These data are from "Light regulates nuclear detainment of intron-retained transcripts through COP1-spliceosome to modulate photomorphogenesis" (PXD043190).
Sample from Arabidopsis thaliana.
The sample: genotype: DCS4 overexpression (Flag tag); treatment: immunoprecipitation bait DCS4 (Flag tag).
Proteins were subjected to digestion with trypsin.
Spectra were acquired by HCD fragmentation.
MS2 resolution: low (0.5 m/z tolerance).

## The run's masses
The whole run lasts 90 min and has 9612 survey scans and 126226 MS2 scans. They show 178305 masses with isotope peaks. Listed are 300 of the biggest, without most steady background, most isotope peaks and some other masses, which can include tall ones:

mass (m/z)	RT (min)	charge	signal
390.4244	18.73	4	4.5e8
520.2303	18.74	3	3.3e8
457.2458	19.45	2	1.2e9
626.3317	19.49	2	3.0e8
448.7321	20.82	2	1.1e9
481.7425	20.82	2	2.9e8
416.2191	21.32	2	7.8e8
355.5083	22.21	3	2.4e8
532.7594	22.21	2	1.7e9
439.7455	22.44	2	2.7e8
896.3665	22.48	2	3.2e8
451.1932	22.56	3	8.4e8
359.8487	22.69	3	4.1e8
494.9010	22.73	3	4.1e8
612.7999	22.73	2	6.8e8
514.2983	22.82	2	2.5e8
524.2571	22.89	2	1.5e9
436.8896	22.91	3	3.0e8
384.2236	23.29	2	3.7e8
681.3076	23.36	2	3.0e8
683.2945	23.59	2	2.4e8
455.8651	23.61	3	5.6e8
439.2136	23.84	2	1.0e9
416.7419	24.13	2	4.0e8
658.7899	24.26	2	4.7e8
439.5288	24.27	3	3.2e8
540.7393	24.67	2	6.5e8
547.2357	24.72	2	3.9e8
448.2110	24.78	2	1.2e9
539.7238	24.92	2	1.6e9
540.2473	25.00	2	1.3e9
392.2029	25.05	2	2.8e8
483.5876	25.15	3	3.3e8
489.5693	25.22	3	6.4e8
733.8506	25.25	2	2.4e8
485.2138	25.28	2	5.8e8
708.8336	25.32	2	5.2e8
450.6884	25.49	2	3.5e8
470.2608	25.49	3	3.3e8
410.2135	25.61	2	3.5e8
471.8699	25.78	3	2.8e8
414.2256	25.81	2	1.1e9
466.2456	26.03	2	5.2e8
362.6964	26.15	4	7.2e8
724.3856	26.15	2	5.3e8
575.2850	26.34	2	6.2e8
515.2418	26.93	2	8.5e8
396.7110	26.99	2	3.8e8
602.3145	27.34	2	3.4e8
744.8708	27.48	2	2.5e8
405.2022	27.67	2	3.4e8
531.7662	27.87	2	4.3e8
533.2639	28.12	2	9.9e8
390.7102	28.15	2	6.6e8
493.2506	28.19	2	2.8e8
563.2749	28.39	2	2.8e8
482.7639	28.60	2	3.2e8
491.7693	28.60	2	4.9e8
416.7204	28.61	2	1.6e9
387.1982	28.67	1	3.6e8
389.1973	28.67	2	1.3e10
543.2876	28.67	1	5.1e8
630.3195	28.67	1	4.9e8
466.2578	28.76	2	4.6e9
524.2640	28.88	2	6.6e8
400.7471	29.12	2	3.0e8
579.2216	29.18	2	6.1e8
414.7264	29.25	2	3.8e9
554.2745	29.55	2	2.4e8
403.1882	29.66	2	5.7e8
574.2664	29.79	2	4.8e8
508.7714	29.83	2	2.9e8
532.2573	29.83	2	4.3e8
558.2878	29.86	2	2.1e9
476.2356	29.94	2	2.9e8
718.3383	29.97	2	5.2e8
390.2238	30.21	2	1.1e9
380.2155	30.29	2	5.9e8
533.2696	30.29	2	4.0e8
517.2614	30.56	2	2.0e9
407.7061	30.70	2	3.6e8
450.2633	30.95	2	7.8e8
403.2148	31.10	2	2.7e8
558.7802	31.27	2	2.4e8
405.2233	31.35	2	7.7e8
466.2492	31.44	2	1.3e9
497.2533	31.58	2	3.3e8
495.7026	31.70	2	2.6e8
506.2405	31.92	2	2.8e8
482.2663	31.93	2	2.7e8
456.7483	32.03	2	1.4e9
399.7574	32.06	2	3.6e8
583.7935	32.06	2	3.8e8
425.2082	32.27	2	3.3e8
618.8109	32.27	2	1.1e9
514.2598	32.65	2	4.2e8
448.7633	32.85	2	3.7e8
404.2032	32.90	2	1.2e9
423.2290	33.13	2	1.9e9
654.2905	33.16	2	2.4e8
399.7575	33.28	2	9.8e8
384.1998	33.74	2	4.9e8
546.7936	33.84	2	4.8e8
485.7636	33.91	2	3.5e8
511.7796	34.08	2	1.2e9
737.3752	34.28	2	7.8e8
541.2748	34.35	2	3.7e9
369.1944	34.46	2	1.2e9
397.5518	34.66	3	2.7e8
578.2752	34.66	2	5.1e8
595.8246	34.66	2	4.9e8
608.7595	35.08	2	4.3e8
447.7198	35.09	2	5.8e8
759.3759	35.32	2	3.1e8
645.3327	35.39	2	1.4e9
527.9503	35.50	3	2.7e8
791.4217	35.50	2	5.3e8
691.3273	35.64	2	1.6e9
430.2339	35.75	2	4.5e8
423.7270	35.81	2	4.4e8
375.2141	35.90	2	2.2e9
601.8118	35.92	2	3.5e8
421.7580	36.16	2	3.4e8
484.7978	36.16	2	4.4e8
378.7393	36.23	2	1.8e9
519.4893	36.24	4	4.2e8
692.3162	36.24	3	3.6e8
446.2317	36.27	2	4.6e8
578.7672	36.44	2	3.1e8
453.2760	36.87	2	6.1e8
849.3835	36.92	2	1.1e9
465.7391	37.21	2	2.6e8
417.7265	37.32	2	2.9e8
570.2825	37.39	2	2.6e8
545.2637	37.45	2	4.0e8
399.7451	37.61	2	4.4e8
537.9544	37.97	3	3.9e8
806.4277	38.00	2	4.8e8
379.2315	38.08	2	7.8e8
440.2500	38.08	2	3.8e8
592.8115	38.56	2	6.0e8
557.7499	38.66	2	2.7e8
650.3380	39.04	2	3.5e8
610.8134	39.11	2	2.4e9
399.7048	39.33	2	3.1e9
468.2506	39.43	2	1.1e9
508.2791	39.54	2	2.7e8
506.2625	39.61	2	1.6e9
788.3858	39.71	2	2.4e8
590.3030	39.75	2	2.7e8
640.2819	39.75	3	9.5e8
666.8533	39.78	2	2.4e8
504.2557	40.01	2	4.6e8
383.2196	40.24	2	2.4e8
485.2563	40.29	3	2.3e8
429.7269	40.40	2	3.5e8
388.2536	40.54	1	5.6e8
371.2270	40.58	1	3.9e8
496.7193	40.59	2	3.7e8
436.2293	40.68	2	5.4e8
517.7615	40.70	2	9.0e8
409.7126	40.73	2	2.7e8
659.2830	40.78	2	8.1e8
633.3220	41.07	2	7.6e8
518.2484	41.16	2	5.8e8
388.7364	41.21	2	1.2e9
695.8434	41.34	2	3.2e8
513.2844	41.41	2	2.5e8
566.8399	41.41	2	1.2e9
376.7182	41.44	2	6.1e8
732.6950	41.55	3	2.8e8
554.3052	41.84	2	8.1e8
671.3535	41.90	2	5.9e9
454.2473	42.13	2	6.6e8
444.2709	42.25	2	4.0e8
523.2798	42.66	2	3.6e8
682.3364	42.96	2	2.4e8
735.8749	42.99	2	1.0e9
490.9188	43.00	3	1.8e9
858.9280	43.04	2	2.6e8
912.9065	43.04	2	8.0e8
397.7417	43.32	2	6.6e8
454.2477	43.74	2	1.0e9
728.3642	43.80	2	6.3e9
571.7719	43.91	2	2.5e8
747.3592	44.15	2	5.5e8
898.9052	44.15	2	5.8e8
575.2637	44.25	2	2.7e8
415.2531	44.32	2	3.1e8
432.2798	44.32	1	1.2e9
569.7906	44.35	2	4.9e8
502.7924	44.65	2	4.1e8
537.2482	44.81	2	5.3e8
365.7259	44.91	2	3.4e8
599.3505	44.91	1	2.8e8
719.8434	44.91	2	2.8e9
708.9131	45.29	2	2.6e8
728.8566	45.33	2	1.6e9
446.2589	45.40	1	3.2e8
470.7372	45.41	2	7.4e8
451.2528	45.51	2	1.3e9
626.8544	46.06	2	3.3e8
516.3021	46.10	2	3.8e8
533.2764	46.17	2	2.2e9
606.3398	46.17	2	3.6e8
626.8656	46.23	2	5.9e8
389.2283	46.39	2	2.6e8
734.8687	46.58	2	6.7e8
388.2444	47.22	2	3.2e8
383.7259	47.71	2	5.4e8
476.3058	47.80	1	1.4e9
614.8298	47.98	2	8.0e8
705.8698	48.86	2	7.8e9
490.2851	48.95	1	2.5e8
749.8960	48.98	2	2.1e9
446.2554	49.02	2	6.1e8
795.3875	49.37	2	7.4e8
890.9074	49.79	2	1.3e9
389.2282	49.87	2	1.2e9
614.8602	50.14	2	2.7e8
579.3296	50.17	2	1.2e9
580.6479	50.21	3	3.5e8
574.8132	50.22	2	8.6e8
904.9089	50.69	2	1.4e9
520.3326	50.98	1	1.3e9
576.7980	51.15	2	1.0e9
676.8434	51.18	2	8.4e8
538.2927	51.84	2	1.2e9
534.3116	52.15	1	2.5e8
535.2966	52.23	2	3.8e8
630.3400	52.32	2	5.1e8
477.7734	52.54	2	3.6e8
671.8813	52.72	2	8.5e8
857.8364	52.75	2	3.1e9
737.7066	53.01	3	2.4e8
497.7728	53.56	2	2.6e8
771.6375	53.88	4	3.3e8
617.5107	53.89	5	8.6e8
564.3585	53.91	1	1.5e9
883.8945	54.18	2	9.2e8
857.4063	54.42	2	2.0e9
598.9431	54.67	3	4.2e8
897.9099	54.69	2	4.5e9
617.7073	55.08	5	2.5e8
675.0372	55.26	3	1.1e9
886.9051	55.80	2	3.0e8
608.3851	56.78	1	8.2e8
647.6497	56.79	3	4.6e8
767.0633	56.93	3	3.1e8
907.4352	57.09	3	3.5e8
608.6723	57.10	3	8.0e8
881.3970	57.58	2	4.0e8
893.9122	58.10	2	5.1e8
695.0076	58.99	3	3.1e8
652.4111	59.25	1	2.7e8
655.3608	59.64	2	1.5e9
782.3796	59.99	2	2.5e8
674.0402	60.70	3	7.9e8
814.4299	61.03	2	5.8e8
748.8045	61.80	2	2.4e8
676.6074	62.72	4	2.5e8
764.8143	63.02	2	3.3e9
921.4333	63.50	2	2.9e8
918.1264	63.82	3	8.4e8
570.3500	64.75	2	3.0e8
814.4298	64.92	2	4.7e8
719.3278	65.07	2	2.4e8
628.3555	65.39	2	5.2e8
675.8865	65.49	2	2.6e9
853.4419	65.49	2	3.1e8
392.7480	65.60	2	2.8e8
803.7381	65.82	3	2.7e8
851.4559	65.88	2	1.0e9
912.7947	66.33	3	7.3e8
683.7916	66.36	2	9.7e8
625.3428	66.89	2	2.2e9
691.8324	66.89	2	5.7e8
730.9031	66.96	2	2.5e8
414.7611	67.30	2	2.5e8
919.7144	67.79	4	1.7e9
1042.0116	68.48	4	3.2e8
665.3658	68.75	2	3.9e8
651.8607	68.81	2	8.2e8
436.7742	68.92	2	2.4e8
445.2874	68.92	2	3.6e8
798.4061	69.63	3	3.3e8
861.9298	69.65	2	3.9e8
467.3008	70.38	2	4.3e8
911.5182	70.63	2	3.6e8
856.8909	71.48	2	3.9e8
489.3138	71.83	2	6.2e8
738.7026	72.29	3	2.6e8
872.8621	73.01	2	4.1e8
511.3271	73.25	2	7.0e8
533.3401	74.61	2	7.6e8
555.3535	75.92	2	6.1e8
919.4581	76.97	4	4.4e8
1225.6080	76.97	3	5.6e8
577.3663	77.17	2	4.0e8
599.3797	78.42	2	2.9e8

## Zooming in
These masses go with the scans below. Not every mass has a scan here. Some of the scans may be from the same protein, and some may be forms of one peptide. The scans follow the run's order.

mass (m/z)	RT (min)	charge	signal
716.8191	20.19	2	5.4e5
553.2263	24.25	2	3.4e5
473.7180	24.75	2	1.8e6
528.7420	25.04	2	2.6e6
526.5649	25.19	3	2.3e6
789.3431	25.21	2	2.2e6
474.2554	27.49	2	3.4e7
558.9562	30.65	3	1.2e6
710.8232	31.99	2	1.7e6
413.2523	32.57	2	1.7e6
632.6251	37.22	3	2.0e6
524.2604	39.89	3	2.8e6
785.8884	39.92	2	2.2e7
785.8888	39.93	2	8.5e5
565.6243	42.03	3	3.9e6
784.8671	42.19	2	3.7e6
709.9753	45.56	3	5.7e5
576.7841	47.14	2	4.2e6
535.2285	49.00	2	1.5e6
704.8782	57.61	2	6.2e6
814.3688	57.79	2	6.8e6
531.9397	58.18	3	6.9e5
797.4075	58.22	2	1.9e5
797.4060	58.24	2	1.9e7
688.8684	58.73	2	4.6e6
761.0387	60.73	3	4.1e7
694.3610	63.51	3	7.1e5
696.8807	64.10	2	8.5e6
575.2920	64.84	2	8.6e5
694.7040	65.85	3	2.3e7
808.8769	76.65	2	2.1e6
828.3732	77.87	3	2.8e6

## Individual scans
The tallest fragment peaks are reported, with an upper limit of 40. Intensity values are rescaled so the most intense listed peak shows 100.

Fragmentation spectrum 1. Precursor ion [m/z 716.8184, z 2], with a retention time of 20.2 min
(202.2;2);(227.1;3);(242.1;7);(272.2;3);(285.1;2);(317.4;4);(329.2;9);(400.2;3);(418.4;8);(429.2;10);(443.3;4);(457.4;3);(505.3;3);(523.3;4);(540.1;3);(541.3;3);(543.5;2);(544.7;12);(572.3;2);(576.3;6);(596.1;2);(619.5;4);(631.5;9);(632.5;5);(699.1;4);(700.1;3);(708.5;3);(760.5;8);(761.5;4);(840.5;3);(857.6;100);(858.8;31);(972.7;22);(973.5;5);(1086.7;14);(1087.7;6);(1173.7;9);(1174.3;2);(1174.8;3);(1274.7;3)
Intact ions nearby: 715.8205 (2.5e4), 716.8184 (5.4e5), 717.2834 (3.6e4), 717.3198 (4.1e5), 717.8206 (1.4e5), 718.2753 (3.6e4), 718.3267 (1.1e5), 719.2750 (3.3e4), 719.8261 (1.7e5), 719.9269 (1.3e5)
Labelled peaks: b3-H2O = 242.1; y2 = 272.2; y3 or b4-H2O = 329.2; y8^2 = 429.2; b5-H2O = 443.3; y4 = 457.4; y5 = 544.7; b6 = 576.3; y6 = 631.5; y6 M+1 = 632.5; y7 = 760.5; y7 M+1 = 761.5; y8-NH3 = 840.5; y8 = 857.6; y8 M+1 = 858.8; y9 = 972.7; y9 M+1 = 973.5; y10 = 1086.7; y11 = 1173.7; y12 = 1274.7
Candidates:
1. ASTSNDPESSQGPR - 0.99

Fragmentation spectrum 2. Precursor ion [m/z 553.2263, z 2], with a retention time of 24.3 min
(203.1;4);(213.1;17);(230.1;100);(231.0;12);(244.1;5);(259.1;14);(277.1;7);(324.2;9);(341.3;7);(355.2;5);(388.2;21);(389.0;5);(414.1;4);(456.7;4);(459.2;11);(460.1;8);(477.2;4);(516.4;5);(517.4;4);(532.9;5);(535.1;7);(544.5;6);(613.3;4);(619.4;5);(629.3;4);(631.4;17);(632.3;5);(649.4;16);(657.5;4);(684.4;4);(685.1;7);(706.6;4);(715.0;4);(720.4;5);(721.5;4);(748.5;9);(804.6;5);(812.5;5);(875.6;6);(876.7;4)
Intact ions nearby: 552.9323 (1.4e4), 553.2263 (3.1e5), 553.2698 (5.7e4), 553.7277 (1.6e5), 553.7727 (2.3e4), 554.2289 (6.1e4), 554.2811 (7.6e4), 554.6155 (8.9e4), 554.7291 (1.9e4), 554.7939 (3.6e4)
Labelled peaks: y2-NH3 = 213.1; y2 = 230.1; b2-H2O = 259.1; b2 = 277.1; y3-NH3 = 341.3; b3-H2O = 388.2; b4-H2O = 459.2; b4 = 477.2; b5-H2O = 516.4; y6 = 629.3; b6-H2O = 631.4; b6-H2O M+1 = 632.3; b6 = 649.4; a7 = 720.4; b7 = 748.5; y8-NH3 = 812.5
Candidates:
1. EM(ox)EAGDVQPN - 0.99

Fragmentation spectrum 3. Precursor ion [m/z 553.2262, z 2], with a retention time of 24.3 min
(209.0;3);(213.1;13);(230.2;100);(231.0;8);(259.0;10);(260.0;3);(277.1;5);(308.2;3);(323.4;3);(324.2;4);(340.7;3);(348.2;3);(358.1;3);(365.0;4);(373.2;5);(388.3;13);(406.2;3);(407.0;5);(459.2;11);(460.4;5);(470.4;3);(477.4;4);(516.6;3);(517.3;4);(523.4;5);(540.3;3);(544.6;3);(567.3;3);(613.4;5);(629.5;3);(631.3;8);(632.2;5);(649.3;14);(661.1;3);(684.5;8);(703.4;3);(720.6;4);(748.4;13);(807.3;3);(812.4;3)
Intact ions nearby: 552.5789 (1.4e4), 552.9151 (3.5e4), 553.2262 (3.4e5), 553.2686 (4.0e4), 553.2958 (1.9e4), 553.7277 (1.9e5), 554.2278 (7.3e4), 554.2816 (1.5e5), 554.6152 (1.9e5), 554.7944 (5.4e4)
Same precursor as scan 2 and at about the same time. Recurring here: that scan's b2, b6, b7, y2 and y6.
Labelled peaks: y2-NH3 = 213.1; y2 = 230.2; b2-H2O = 259.0; b2 = 277.1; y3 = 358.1; b3-H2O = 388.3; b3 = 406.2; b4-H2O = 459.2; y6 = 629.5; b6-H2O = 631.3; b6 = 649.3; b7 = 748.4; y8-NH3 = 812.4
Candidates:
1. EM(ox)EAGDVQPN - 0.99

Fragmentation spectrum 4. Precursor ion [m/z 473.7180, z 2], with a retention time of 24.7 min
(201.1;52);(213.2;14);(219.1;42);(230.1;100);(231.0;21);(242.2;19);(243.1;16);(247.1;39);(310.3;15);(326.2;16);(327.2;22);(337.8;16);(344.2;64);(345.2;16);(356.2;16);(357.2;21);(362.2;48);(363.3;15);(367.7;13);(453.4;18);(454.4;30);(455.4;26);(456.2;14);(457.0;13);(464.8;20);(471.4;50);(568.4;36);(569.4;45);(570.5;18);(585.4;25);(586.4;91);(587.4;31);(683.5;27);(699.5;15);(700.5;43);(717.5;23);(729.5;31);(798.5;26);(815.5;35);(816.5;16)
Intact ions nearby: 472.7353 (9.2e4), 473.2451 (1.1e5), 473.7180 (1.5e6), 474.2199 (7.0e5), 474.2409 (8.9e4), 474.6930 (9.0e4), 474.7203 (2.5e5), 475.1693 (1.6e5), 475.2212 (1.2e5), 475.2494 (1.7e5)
Labelled peaks: y2-NH3 = 213.2; a2 = 219.1; y2 = 230.1; b2 = 247.1; y3-H2O = 326.2; y3-NH3 = 327.2; y3 = 344.2; b3 = 362.2; b3 M+1 = 363.3; prec-H2O^2 = 464.8; y5 = 585.4; b6-H2O = 699.5; y6 = 700.5; b6 = 717.5; y7 = 815.5; y7 M+1 = 816.5
Candidates:
1. MDDLKNPN - 0.99

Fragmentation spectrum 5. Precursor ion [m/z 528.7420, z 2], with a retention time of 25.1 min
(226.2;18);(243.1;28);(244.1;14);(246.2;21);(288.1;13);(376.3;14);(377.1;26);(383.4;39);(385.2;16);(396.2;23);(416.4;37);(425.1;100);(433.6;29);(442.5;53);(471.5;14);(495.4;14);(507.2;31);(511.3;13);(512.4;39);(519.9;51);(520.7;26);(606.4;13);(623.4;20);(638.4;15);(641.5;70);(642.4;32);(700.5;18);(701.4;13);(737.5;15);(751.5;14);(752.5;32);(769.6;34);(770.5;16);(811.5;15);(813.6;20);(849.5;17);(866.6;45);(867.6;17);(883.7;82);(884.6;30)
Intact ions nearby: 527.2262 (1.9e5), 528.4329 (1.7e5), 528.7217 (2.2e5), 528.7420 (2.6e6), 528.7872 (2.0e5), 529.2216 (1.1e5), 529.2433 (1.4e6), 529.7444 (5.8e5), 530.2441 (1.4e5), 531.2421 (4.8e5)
Labelled peaks: y2 = 246.2; b2 = 288.1; y3 = 383.4; b3 = 416.4; y7^2 = 442.5; y4-NH3 = 495.4; y4 = 512.4; prec-H2O^2 = 519.9; y5-H2O = 623.4; y5 = 641.5; y5 M+1 = 642.4; y6-H2O = 751.5; y6 = 769.6; y6 M+1 = 770.5; b6 = 811.5; y7 = 883.7; y7 M+1 = 884.6
Candidates:
1. (ac)-MNQEEHVK - 0.99

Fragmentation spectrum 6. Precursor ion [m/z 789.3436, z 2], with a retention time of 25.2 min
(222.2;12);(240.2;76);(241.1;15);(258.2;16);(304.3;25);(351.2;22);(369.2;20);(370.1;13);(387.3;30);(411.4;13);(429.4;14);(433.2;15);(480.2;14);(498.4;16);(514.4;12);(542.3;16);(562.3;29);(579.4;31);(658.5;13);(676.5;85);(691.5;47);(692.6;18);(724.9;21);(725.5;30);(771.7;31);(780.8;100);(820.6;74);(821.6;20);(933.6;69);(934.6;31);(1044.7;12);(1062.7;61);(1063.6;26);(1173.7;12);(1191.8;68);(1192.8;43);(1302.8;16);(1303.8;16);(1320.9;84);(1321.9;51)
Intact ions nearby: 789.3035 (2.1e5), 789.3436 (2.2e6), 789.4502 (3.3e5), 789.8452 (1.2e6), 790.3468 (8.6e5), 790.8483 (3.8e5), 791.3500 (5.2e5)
Labelled peaks: b2-H2O = 240.2; b2 = 258.2; y2 = 304.3; b3-H2O = 369.2; b3 = 387.3; y3 = 433.2; b4-H2O = 498.4; y4 = 562.3; y5 = 691.5; y5 M+1 = 692.6; y11^2 = 724.9; prec-H2O^2 = 780.8; y6 = 820.6; y6 M+1 = 821.6; y7 = 933.6; y7 M+1 = 934.6; y8-H2O = 1044.7; y8 = 1062.7; y8 M+1 = 1063.6; y9-H2O = 1173.7; y9 = 1191.8; y9 M+1 = 1192.8; y10-H2O = 1302.8; y10-H2O M+1 = 1303.8; y10 = 1320.9; y10 M+1 = 1321.9
Candidates:
1. EKEEELEEEEER - 0.99

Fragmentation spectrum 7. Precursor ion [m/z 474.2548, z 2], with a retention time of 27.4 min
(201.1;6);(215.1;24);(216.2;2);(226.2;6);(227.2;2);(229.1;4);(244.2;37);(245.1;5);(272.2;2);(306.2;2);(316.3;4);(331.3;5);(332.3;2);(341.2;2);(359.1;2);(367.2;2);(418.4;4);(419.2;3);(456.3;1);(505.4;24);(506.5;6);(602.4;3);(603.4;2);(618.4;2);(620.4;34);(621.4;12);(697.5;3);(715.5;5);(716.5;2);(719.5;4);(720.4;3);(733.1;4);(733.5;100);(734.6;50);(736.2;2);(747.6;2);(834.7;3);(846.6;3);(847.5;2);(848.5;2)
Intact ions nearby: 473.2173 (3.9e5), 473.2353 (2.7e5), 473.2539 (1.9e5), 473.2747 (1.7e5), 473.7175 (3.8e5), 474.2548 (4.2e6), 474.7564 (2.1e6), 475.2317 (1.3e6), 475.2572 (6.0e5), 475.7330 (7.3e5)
Labelled peaks: b2 = 215.1; y2-H2O = 226.2; y2 = 244.2; y3 = 331.3; y4 = 418.4; y5 = 505.4; y5 M+1 = 506.5; y6-H2O = 602.4; y6 = 620.4; y6 M+1 = 621.4; y7-H2O = 715.5; y7 = 733.5; y7 M+1 = 734.6; y8 = 846.6
Candidates:
1. TIIDSSSPK - 0.99

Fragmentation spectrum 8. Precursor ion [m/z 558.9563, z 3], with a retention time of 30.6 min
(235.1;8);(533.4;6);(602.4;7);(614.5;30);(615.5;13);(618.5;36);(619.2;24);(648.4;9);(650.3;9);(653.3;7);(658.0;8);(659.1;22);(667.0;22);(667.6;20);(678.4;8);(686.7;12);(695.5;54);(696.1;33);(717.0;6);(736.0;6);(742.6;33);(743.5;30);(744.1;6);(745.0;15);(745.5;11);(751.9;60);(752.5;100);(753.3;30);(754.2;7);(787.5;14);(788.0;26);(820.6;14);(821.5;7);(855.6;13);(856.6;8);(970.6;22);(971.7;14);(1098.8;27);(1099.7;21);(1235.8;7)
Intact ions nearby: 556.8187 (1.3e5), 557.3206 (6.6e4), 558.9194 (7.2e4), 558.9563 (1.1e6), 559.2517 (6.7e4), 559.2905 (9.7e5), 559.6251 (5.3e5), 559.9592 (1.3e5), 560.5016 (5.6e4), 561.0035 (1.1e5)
Labelled peaks: y6 = 614.5; y6 M+1 = 615.5; y11^2 = 618.5; b12^2 = 653.3; y12-H2O^2 = 658.0; y12^2 = 667.0; y13-H2O^2 = 686.7; y13^2 = 695.5; b14-H2O^2 = 736.0; y7 = 742.6; b14^2 = 745.0; y14^2 = 751.9; y15^2 = 787.5; b8 = 820.6; b8 M+1 = 821.5; y8 = 855.6; y8 M+1 = 856.6; y9 = 970.6; y9 M+1 = 971.7; y10 = 1098.8; y10 M+1 = 1099.7; y11 = 1235.8
Candidates:
1. TALGPHQDLQSRPSPA - 0.99

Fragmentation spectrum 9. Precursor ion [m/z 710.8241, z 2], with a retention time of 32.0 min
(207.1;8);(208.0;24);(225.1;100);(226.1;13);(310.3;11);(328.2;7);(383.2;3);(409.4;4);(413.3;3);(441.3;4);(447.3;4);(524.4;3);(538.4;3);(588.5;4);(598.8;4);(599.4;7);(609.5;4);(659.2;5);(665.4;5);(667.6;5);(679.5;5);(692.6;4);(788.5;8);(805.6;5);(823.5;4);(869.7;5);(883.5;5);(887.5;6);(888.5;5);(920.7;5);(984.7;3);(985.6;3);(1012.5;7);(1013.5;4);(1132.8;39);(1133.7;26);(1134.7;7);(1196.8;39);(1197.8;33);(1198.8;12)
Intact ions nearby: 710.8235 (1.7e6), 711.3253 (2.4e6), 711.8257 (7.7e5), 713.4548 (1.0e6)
Labelled peaks: b2-H2O = 207.1; b2-NH3 = 208.0; b2 = 225.1; y2 = 310.3; a5 = 524.4; y4 = 538.4; y5 = 609.5; b6 = 665.4; y11^2 = 667.6; y7 = 869.7; b8 = 883.5; y8 = 984.7; b9 = 1012.5; b9 M+1 = 1013.5; y10 = 1196.8; y10 M+1 = 1197.8
Candidates:
1. SHPDDIM(ox)AEVYK - 0.99

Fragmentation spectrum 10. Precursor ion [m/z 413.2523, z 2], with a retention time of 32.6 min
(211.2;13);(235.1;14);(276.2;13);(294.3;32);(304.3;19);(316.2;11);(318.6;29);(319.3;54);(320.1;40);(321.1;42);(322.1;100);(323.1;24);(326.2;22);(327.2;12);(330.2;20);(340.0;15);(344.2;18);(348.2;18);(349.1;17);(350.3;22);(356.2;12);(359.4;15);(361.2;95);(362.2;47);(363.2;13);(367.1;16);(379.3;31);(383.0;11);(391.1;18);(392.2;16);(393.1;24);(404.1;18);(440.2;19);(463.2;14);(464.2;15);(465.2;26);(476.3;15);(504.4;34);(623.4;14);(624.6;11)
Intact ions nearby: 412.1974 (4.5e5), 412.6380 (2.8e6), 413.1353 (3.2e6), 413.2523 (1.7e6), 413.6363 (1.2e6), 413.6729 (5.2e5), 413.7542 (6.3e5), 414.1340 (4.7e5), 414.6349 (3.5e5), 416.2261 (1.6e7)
Labelled peaks: y2-H2O = 276.2; y2 or a3 = 294.3; b3-H2O = 304.3; y5^2 = 321.1; b3 = 322.1; y4 = 504.4
Candidates:
1. ALHPIFK - 0.90

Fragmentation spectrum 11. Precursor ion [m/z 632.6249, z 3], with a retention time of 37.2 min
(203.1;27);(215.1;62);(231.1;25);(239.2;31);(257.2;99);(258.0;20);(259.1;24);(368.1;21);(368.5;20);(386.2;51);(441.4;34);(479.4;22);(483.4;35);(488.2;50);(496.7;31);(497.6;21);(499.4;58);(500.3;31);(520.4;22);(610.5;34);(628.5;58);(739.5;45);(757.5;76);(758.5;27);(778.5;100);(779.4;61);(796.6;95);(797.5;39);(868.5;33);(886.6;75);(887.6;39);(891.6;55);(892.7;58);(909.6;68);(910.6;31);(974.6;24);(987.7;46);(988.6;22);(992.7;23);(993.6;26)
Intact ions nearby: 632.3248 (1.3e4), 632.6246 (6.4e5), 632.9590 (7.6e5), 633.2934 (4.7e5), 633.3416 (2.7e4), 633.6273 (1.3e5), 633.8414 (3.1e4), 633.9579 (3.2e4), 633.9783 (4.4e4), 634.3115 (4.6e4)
Labelled peaks: y2 = 257.2; y3 = 386.2; y4 = 499.4; b5-H2O = 520.4; y5 = 628.5; y6 = 757.5; y6 M+1 = 758.5; b8 = 796.6; b8 M+1 = 797.5; y7 = 886.6; y7 M+1 = 887.6; b9 = 909.6; b9 M+1 = 910.6; y8 = 987.7; y8 M+1 = 988.6; b10-H2O = 992.7; b10-NH3 = 993.6
Candidates:
1. ELGTHGSNLTEEELETH - 0.99

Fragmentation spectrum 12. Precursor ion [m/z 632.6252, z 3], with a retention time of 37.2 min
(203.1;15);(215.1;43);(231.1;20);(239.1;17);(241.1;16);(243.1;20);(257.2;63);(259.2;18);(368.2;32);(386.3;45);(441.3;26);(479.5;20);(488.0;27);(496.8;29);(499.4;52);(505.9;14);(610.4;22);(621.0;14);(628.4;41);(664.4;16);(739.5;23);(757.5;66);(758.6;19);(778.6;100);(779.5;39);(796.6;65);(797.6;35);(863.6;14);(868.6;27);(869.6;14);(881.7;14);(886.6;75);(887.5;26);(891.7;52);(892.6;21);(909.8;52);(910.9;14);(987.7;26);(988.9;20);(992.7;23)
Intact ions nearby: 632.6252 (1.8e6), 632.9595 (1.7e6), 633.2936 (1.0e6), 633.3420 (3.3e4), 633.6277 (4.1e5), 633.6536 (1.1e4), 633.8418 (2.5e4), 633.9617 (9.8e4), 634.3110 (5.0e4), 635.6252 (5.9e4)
Same precursor as scan 11 and at about the same time. The peaks in common include that scan's b9, y2, y3, y4, y5, y6, y7 and y8.
Labelled peaks: a2 = 215.1; b2 = 243.1; y2 = 257.2; y3 = 386.3; y4 = 499.4; b10^2 = 505.9; y5-H2O = 610.4; y5 = 628.4; b7-H2O = 664.4; y6-H2O or y13-H2O^2 = 739.5; y6 = 757.5; y6 M+1 = 758.6; b8 = 796.6; b8 M+1 = 797.6; y7-H2O = 868.6; y7-H2O M+1 = 869.6; y7 = 886.6; y7 M+1 = 887.5; b9 = 909.8; b9 M+1 = 910.9; y8 = 987.7; b10-H2O = 992.7
Candidates:
1. ELGTHGSNLTEEELETH - 0.99

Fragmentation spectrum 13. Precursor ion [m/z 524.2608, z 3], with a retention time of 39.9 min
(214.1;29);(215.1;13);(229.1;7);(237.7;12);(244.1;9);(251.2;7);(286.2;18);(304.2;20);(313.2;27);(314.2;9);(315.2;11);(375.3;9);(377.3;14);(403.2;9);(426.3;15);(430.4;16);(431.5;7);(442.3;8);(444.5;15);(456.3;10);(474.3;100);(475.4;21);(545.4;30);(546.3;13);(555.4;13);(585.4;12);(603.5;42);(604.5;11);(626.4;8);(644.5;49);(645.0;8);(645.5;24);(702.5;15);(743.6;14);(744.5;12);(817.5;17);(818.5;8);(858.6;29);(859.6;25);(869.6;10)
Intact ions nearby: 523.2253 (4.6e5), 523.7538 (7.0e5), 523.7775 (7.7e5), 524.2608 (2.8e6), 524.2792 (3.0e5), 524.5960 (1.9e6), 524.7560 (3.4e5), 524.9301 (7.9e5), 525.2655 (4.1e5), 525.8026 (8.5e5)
Labelled peaks: b2 = 214.1; y4^2 = 237.7; b3 = 313.2; y3 = 377.3; b4 = 426.3; y4-H2O = 456.3; y4 = 474.3; y4 M+1 = 475.4; b5 = 555.4; y5-H2O = 585.4; y5 = 603.5; y5 M+1 = 604.5; b6 = 626.4; y6 = 702.5; y7 = 817.5; y7 M+1 = 818.5; b8 = 869.6
Candidates:
1. VNVIEAQDVEPSDR - 0.99

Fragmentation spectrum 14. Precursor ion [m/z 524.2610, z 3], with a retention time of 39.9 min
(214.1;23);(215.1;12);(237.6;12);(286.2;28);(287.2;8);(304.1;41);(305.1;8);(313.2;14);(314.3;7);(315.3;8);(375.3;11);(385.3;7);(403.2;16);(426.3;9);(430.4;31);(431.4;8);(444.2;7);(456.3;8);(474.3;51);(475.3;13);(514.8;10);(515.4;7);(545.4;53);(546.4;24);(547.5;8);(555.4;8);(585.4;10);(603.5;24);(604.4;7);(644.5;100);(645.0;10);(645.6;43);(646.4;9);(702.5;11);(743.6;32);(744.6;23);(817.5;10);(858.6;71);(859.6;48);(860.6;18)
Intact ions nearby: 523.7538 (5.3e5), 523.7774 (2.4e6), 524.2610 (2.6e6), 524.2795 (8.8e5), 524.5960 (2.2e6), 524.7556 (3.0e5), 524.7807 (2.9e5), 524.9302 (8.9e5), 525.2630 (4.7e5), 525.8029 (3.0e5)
The same precursor as scan 13 and at about the same time. Recurring here: that scan's b3, b4, b5, y4, y4^2, y5, y6 and y7.
Labelled peaks: b2 = 214.1; y4^2 = 237.6; b3 = 313.2; b4 = 426.3; y4-H2O = 456.3; y4 = 474.3; y4 M+1 = 475.3; b5 = 555.4; y5-H2O = 585.4; y5 = 603.5; y5 M+1 = 604.4; y6 = 702.5; y7 = 817.5
Candidates:
1. VNVIEAQDVEPSDR - 0.99

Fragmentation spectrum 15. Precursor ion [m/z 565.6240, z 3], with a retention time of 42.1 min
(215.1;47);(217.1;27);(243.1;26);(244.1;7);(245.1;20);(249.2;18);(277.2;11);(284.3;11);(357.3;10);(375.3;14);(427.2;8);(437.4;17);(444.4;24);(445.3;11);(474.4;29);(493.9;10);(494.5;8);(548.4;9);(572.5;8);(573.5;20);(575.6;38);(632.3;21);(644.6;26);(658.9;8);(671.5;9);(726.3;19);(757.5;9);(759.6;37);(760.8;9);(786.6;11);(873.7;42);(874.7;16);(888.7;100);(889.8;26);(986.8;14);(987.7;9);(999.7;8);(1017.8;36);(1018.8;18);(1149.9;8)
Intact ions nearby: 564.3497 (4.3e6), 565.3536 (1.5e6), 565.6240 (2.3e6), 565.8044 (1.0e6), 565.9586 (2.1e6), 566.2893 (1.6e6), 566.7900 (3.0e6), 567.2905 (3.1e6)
Labelled peaks: a2 or b4^2 = 217.1; b2 = 245.1; y8^2 = 437.4; y4 = 444.4; y9^2 = 493.9; y5 = 572.5; y10^2 = 575.6; y11^2 = 632.3; y6 = 671.5; y13^2 = 726.3; y7 = 786.6; y8 = 873.7; y8 M+1 = 874.7; y9 = 986.8; y9 M+1 = 987.7; y10 = 1149.9
Candidates:
1. DESTLYISDVKPTAR - 0.99

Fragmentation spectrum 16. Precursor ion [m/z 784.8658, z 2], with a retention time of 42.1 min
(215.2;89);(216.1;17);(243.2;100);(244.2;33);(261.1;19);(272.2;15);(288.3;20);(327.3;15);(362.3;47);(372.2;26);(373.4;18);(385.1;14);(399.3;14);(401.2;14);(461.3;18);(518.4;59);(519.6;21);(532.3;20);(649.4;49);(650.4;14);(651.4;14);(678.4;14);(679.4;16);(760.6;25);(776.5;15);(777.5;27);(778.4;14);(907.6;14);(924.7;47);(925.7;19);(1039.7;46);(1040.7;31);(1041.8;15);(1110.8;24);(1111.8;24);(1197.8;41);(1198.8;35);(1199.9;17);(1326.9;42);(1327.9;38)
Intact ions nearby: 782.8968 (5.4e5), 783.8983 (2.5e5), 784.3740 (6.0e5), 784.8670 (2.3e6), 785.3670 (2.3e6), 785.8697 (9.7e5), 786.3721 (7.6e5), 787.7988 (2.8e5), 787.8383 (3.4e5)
Labelled peaks: a2 = 215.2; b2 = 243.2; y2 = 261.1; y3 = 362.3; b3 = 372.2; y4 = 461.3; y5 = 518.4; y5 M+1 = 519.6; y6 = 649.4; y6 M+1 = 650.4; y7-NH3 = 760.6; y7 = 777.5; y7 M+1 = 778.4; y8-NH3 = 907.6; y8 = 924.7; y8 M+1 = 925.7; y9 = 1039.7; y9 M+1 = 1040.7; y10 = 1110.8; y11 = 1197.8; y11 M+1 = 1198.8; y12 = 1326.9; y12 M+1 = 1327.9
Candidates:
1. IEESADFQMGVTNK - 0.99

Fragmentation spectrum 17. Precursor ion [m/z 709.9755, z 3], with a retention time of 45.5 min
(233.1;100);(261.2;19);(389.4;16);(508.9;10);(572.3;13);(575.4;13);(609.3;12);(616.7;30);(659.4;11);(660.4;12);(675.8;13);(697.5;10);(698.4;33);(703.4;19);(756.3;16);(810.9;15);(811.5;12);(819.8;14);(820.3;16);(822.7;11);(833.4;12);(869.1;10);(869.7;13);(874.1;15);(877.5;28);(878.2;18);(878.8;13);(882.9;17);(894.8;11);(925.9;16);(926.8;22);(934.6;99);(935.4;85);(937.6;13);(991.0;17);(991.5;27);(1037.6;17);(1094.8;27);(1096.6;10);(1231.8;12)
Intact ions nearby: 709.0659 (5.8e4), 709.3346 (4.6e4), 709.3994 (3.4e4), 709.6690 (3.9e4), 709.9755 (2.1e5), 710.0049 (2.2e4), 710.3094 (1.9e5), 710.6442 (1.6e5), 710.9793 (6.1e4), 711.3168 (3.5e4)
Labelled peaks: a2 = 233.1; b2 = 261.2; y3 = 389.4; y5 = 575.4; y11^2 = 616.7; y14-H2O^2 = 810.9; y14^2 = 820.3; y7 = 833.4; y15^2 = 877.5; y16^2 = 934.6; y17^2 = 991.0; y9 = 1037.6
Candidates:
1. FLNDEDYHGGFEEGEIEK - 0.99

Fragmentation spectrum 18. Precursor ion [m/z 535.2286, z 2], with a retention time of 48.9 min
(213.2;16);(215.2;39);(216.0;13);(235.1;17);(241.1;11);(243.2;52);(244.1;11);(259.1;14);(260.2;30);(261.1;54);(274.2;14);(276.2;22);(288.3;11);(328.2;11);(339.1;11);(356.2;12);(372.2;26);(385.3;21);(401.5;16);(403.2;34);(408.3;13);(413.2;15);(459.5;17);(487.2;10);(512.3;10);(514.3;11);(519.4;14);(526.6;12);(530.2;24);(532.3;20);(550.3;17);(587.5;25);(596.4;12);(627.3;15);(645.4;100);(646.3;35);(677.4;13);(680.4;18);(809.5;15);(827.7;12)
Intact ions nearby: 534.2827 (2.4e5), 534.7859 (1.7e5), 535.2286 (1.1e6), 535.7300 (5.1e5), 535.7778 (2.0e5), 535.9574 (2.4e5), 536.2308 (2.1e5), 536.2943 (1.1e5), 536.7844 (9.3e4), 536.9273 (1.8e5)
Labelled peaks: a2 = 215.2; b2 = 243.2; y2-H2O = 260.2; y2-NH3 = 261.1; b3 = 372.2; y3-NH3 = 408.3; b5-H2O = 512.3; prec-H2O^2 = 526.6; b5 = 530.2; b6-H2O = 627.3; b6 = 645.4; b6 M+1 = 646.3
Candidates:
1. IEESADFQM - 0.98

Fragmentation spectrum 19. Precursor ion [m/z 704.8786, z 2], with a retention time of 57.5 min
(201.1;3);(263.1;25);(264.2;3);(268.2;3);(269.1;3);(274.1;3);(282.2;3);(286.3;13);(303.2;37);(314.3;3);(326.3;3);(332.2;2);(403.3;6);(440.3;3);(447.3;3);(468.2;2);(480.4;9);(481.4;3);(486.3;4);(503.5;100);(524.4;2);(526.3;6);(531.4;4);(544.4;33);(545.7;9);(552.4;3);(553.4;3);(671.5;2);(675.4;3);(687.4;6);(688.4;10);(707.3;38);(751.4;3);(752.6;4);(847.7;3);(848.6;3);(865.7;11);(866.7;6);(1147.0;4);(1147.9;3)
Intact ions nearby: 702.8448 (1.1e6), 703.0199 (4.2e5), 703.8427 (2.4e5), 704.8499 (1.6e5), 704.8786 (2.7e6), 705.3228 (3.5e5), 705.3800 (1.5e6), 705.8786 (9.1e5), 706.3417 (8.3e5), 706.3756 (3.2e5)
Labelled peaks: y2 = 263.1; a3 = 286.3; b3 = 314.3; y3-H2O = 332.2; y4 = 447.3; b5 = 524.4; y5-H2O = 526.3; y5 = 544.4; b8-H2O = 847.7; b8-NH3 = 848.6; b8 = 865.7; b8 M+1 = 866.7
Candidates:
1. AKNPLDLLPPSPM(ox) - 0.99

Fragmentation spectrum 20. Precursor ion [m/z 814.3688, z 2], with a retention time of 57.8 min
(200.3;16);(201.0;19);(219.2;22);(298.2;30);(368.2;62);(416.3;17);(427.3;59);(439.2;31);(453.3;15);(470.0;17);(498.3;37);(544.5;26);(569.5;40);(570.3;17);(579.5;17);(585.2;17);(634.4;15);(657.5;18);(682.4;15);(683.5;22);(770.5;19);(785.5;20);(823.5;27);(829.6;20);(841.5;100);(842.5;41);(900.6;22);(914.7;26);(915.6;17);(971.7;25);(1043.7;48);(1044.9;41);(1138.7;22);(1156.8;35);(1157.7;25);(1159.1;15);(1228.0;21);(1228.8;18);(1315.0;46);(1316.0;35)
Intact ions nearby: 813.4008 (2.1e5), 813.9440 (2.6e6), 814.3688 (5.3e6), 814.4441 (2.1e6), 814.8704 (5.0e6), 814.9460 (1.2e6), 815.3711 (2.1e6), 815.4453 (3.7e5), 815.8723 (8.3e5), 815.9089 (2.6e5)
Labelled peaks: y2 = 219.2; b3 = 368.2; b4 = 439.2; b6 = 683.5; b7 = 770.5; b8-H2O = 823.5; b8 = 841.5; b8 M+1 = 842.5; b11 = 1138.7
Candidates:
1. M(ox)GYAPFSAPAEEAAIS - 0.90

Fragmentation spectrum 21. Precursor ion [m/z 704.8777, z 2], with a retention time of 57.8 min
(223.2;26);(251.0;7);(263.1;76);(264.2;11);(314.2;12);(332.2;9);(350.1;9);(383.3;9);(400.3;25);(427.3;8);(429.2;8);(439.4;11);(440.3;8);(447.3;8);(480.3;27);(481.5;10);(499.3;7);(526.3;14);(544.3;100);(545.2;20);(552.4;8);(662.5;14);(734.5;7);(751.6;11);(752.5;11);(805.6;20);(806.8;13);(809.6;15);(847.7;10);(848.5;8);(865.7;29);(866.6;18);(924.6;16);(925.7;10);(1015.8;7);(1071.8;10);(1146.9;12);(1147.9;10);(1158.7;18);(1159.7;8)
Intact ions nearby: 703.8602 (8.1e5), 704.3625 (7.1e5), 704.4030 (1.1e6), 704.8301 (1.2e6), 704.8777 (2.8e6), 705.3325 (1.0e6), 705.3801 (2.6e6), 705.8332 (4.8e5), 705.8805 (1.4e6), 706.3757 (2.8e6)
Same precursor as scan 19 and at about the same time. The peaks in common include that scan's b3, b8, y2, y4 and y5.
Labelled peaks: y2 = 263.1; b3 = 314.2; y3-H2O = 332.2; y3 = 350.1; a4 = 383.3; y4-H2O = 429.2; y4 = 447.3; y5-H2O = 526.3; y5 = 544.3; y5 M+1 = 545.2; b7-H2O = 734.5; b7 = 752.5; b8-H2O = 847.7; b8 = 865.7; b8 M+1 = 866.6; b11 = 1146.9; b11 M+1 = 1147.9
Candidates:
1. AKNPLDLLPPSPM(ox) - 0.99

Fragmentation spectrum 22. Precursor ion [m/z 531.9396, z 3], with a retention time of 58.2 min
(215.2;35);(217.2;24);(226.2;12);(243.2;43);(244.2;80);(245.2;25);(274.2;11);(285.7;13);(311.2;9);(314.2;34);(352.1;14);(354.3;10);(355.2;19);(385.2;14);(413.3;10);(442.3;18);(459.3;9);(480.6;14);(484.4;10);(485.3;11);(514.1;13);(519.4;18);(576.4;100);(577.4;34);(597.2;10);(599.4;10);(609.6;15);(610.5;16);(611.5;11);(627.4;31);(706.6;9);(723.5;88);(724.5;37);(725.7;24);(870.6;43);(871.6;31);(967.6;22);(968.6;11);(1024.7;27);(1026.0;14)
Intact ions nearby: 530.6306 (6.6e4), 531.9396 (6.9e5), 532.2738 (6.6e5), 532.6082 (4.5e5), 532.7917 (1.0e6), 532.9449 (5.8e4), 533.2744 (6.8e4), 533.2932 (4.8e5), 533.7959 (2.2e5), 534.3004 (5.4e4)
Labelled peaks: a2 = 215.2; y2-H2O or b2-NH3 = 226.2; b2 = 243.2; y2 = 244.2; b3 or b7^2 = 314.2; y3-NH3 = 355.2; b4 = 385.2; b5 = 442.3; y8^2 = 484.4; y4 = 519.4; y5 = 576.4; y5 M+1 = 577.4; b7 = 627.4; y6 = 723.5; y7 = 870.6; y8 = 967.6; y8 M+1 = 968.6; y9 = 1024.7
Candidates:
1. LEAAGQGPFFGFQPK - 0.99

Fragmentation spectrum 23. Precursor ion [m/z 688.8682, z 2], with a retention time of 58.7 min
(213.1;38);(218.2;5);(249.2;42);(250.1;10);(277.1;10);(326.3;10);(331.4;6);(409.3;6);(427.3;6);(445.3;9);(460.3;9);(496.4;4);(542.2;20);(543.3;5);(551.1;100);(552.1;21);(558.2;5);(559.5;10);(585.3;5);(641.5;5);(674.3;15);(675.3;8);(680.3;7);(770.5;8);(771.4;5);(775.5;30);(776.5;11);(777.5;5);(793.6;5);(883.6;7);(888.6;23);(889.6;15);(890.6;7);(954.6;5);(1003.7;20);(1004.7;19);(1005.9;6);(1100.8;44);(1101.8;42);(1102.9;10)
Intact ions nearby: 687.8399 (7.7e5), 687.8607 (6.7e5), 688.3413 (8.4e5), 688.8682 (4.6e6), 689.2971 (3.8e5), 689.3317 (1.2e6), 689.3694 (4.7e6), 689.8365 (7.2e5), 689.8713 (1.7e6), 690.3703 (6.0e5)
Labelled peaks: y2 = 218.2; a2 = 249.2; b2 = 277.1; y3 = 331.4; y4 = 460.3; y10^2 = 551.1; y5 = 559.5; b5-NH3 = 585.3; y6 = 674.3; y6 M+1 = 675.3; y7 = 775.5; y7 M+1 = 776.5; y8 = 888.6; y8 M+1 = 889.6; y9 = 1003.7; y10 = 1100.8
Candidates:
1. YLPDLTDVELAK - 0.99

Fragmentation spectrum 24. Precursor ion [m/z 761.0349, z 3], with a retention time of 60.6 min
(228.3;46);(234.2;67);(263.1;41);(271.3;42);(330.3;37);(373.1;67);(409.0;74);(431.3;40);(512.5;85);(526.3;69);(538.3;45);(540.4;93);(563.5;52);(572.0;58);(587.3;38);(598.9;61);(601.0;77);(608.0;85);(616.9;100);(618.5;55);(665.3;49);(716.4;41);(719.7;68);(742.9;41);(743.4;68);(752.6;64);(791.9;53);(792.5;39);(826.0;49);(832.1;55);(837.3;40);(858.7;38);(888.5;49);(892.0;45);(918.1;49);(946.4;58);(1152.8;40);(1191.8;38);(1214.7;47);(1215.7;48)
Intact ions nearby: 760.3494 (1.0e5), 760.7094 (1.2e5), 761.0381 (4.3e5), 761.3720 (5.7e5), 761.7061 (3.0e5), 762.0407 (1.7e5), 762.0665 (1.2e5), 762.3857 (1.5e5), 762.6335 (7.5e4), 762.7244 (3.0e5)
Labelled peaks: no assignments
Candidates: unidentified

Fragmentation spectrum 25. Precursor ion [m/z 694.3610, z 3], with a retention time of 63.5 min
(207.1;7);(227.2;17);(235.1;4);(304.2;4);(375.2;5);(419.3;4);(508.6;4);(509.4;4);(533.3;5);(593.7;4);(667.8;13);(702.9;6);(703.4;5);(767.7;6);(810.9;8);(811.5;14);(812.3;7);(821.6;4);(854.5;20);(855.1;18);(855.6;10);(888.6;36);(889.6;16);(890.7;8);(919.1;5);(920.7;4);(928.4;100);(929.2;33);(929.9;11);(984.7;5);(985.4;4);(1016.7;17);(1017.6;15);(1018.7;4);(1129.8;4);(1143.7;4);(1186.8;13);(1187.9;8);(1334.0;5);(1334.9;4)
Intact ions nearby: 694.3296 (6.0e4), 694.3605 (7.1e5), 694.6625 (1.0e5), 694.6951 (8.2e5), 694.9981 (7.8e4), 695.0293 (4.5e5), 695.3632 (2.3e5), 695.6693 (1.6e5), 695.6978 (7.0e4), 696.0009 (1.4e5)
Labelled peaks: b2 = 227.2; y3 = 419.3; y11^2 = 667.8; y12^2 = 702.9; y13^2 = 767.7; y14^2 = 810.9; y15^2 = 854.5; y7 = 888.6; y7 M+1 = 889.6; y16-H2O^2 = 919.1; y16^2 = 928.4; y17^2 = 984.7; y8 = 1016.7; y9 = 1129.8; y10 = 1186.8; y10 M+1 = 1187.9; y11 = 1334.0; y11 M+1 = 1334.9
Candidates:
1. LIFSSEAFGIKPEENPFR - 0.99

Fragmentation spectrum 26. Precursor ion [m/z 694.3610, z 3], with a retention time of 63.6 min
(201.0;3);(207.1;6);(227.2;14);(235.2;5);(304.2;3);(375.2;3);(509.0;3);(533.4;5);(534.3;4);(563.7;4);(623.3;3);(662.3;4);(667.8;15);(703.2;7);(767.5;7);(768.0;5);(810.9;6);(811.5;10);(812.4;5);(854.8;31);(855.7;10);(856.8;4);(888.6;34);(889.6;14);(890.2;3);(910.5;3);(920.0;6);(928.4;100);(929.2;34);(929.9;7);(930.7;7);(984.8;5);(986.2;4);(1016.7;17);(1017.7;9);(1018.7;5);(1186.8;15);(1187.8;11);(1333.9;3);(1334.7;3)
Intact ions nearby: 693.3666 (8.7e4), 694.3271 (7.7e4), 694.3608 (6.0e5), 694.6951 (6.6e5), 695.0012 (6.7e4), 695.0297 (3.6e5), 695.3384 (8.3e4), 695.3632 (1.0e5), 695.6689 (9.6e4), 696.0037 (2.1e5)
The same precursor as scan 25 and at about the same time. Shared peaks include scan 25's y11, y11^2, y12^2, y13^2, y14^2, y15^2, y16^2 and y17^2.
Labelled peaks: b2 = 227.2; y8^2 = 509.0; y5 = 662.3; y11^2 = 667.8; y12^2 = 703.2; y13^2 = 767.5; y14^2 = 810.9; y15^2 = 854.8; y7 = 888.6; y7 M+1 = 889.6; y16^2 = 928.4; y17^2 = 984.8; y8 = 1016.7; y8 M+1 = 1017.7; y10 = 1186.8; y10 M+1 = 1187.8; y11 = 1333.9
Candidates:
1. LIFSSEAFGIKPEENPFR - 0.99

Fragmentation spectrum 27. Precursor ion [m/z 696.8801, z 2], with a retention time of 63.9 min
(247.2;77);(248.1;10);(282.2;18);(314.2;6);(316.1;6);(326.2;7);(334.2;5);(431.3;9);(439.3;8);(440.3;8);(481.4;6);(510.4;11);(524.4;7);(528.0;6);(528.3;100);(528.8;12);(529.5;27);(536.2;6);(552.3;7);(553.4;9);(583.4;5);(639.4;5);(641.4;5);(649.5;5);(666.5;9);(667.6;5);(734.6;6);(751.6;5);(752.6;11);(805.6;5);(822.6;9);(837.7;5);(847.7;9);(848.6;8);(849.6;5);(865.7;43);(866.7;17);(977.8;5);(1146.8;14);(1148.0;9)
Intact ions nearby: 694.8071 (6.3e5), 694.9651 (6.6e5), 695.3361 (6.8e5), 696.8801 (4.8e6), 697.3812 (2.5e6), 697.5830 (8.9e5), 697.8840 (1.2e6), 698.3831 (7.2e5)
Relative to scan 21, the neutral mass is about 16.00 Da lighter. The peaks in common include that scan's b3, b7, b8 and b11. Shifted by that mass: that scan's y2 to 247.2, y3 to 334.2, y4 to 431.3, y5 to 528.3.
Labelled peaks: y2 = 247.2; b3 = 314.2; y3-H2O = 316.1; y3 = 334.2; y4 = 431.3; y5-H2O = 510.4; b5 = 524.4; y5 = 528.3; b6 = 639.4; y6 = 641.4; b7-H2O = 734.6; b7 = 752.6; a8 = 837.7; b8-H2O = 847.7; b8 = 865.7; b8 M+1 = 866.7; b11 = 1146.8; b11 M+1 = 1148.0
Candidates:
1. AKNPLDLLPPSPM - 0.99

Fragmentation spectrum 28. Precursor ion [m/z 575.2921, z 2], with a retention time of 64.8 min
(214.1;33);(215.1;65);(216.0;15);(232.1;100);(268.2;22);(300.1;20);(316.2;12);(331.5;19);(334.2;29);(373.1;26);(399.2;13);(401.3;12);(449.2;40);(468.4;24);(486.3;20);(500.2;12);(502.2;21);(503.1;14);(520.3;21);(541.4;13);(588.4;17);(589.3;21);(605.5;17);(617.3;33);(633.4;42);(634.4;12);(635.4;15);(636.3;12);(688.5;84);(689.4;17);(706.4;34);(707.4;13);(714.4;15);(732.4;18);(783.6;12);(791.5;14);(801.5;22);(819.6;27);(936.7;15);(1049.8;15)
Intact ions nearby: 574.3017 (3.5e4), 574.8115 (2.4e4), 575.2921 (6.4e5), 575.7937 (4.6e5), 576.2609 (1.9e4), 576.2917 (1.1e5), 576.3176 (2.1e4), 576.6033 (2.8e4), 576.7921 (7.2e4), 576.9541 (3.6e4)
Labelled peaks: y2-H2O = 214.1; y2 = 232.1; b3-H2O = 316.2; b3 = 334.2; b4-H2O = 373.1; b5-H2O = 502.2; b5 = 520.3; b6-H2O = 617.3; b6 = 635.4; b7-H2O = 688.5; b7-H2O M+1 = 689.4; b7 = 706.4; b7 M+1 = 707.4; b8-H2O = 801.5; b8 = 819.6
Candidates:
1. SVFGEDALVNV - 0.99

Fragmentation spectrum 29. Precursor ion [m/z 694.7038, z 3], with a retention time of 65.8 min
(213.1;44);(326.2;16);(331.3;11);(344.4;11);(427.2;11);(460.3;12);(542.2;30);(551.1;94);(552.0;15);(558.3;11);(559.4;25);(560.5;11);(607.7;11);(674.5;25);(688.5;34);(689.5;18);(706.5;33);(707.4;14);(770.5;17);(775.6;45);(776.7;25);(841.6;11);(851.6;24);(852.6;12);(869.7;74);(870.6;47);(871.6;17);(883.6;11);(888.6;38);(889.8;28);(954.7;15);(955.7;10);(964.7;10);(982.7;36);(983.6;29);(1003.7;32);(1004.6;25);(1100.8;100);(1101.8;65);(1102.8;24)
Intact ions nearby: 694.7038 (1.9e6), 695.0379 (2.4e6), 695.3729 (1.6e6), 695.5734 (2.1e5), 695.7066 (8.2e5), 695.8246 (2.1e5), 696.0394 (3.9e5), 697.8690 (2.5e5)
Relative to scan 23, the neutral mass is about 705.37 Da heavier. Shared peaks include that scan's y4, y5, y6, y7, y8, y9, y10 and y10^2. Shifted by that mass: scan 23's b2 to 982.7 (b8 here).
Labelled peaks: y3 = 331.3; y4 = 460.3; y10^2 = 551.1; y5 = 559.4; y5 M+1 = 560.5; y11^2 = 607.7; y6 = 674.5; b6 = 706.5; b6 M+1 = 707.4; y7 = 775.6; y7 M+1 = 776.7; b7-H2O = 851.6; b7-H2O M+1 = 852.6; b7 = 869.7; b7 M+1 = 870.6; y8 = 888.6; a8 = 954.7; b8-H2O = 964.7; b8 = 982.7; b8 M+1 = 983.6; y9 = 1003.7; y9 M+1 = 1004.6; y10 = 1100.8; y10 M+1 = 1101.8
Candidates:
1. KFETLSYLPDLTDVELAK - 0.99

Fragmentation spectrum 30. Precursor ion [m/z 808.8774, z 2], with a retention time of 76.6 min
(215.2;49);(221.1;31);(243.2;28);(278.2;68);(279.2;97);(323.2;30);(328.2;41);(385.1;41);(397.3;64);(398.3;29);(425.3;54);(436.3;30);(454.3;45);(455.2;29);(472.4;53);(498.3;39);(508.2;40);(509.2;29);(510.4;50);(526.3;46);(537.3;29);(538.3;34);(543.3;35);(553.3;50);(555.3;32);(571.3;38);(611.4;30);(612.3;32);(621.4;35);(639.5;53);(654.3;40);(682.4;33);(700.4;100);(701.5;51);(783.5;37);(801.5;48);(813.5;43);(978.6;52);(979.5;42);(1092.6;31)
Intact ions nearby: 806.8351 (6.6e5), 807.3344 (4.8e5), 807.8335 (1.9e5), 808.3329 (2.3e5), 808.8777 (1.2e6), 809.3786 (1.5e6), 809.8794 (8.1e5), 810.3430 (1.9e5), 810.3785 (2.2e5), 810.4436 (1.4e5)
Labelled peaks: b2 = 221.1; b3 = 278.2; y2 = 279.2; a4 = 397.3; b4 = 425.3; b5 = 538.3; a6 = 611.4; b6 = 639.5; y9 = 978.6; y9 M+1 = 979.5
Candidates:
1. GYGFITPDDGSVELF - 0.90

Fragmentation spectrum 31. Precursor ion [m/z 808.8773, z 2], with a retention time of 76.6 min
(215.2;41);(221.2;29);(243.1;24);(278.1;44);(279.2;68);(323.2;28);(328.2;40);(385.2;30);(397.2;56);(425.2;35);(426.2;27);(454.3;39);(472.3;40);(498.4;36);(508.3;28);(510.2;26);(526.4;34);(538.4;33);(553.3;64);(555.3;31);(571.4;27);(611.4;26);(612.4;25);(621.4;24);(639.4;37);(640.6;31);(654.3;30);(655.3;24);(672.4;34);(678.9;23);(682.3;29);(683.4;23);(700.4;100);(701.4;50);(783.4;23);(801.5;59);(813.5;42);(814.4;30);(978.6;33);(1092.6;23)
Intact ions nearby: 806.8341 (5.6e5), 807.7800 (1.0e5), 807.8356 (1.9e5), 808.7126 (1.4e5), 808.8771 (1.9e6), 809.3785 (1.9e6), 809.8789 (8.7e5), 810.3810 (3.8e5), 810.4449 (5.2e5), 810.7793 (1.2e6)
The same precursor as scan 30 and at about the same time. The peaks in common include scan 30's b2, b3, b4, b5, b6, y2 and y9.
Labelled peaks: b2 = 221.2; b3 = 278.1; y2 = 279.2; b4 = 425.2; a5 = 510.2; b5 = 538.4; a6 = 611.4; b6-H2O = 621.4; b6 = 639.4; y9 = 978.6; b11-H2O = 1092.6
Candidates:
1. GYGFITPDDGSVELF - 0.90

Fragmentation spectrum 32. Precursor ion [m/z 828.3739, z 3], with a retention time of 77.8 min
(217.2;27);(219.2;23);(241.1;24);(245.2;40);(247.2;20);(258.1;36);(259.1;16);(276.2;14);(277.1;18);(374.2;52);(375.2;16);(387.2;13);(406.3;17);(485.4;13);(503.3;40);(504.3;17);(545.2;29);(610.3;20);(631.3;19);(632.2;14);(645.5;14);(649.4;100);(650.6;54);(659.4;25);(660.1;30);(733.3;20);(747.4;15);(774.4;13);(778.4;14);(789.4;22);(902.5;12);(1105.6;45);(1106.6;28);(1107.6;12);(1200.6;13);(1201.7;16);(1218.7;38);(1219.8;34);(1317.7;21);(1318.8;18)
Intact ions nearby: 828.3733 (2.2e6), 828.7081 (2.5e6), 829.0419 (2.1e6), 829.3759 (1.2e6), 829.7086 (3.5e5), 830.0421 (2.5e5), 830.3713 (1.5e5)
Labelled peaks: y2 = 276.2; b6^2 = 374.2; y3-H2O = 387.2; y5-H2O = 631.3; y5 = 649.4; y5 M+1 = 650.6; b11^2 = 659.4; b12^2 = 733.3; b6 = 747.4; y6 = 778.4; y8-H2O = 902.5; b9 = 1105.6; b9 M+1 = 1106.6; b10-H2O = 1200.6; b10 = 1218.7; b10 M+1 = 1219.8; b11 = 1317.7; b11 M+1 = 1318.8
Candidates:
1. TTNPM(ox)WNEDLVFVAAEPFEEQ - 0.85

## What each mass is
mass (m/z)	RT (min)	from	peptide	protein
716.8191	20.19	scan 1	ASTSNDPESSQGPR	CLPS3
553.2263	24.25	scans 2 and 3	EM(ox)EAGDVQPN	CRP1
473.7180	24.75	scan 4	MDDLKNPN	CLMP1
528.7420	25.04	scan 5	(ac)-MNQEEHVK	GSTU8
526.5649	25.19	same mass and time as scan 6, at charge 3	EKEEELEEEEER	DEGP5
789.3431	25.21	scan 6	EKEEELEEEEER	DEGP5
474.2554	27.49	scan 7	TIIDSSSPK	FTIP1
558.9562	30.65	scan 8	TALGPHQDLQSRPSPA	CLMP1
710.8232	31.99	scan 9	SHPDDIM(ox)AEVYK	CATHB2
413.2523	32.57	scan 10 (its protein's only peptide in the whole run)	ALHPIFK	At5g56260 (rests on one peptide)
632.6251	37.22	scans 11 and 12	ELGTHGSNLTEEELETH	SNF4
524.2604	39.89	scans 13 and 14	VNVIEAQDVEPSDR	FTIP1
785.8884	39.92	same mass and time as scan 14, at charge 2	VNVIEAQDVEPSDR	FTIP1
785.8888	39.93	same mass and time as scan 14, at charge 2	VNVIEAQDVEPSDR	FTIP1
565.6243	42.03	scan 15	DESTLYISDVKPTAR	FTIP1
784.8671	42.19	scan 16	IEESADFQMGVTNK	At1g57720
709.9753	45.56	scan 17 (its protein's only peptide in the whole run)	FLNDEDYHGGFEEGEIEK	D14 (rests on one peptide)
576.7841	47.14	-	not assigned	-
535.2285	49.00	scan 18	IEESADFQM	At1g57720
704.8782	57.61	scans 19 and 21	AKNPLDLLPPSPM(ox)	At1g57720 (or a close relative)
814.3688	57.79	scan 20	M(ox)GYAPFSAPAEEAAIS	At1g57720
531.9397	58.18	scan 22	LEAAGQGPFFGFQPK	OHP2
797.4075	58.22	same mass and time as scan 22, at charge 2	LEAAGQGPFFGFQPK	OHP2
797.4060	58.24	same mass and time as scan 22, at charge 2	LEAAGQGPFFGFQPK	OHP2
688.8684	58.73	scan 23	YLPDLTDVELAK	RBCS-1B
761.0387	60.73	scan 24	not assigned	-
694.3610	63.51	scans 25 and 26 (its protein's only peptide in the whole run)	LIFSSEAFGIKPEENPFR	RPP2A (rests on one peptide)
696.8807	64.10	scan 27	AKNPLDLLPPSPM	At1g57720 (or a close relative)
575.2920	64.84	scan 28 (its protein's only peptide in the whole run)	SVFGEDALVNV	At4g31480 (rests on one peptide)
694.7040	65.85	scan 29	KFETLSYLPDLTDVELAK	RBCS-1B
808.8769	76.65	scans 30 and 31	GYGFITPDDGSVELF	CSP1
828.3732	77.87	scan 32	TTNPM(ox)WNEDLVFVAAEPFEEQ	FTIP1

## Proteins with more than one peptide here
- Scans 4 and 8: 2 peptides of Protein CLMP1 (CLMP1, O48802). These scans cover residues 170-185 and 633-640 of its 751 residues.
- Scans 7, 13, 14, 15 and 32: 4 peptides of FT-interacting protein 1 (FTIP1, Q9FL59). These scans cover residues 221-234, 260-280, 359-373 and 422-430 of its 794 residues.
- Scans 16, 18, 19, 20, 21 and 27: 4 peptides of Probable elongation factor 1-gamma 2 (At1g57720, Q9FVT2). These scans cover residues 28-41, 117-132 and 253-265 of its 413 residues. 1 of the peptides could also come from a close relative.
- Scans 23 and 29: 2 peptides of Ribulose bisphosphate carboxylase small subunit 1B, chloroplastic (RBCS-1B, P10796). These scans cover residues 66-83 of its 181 residues.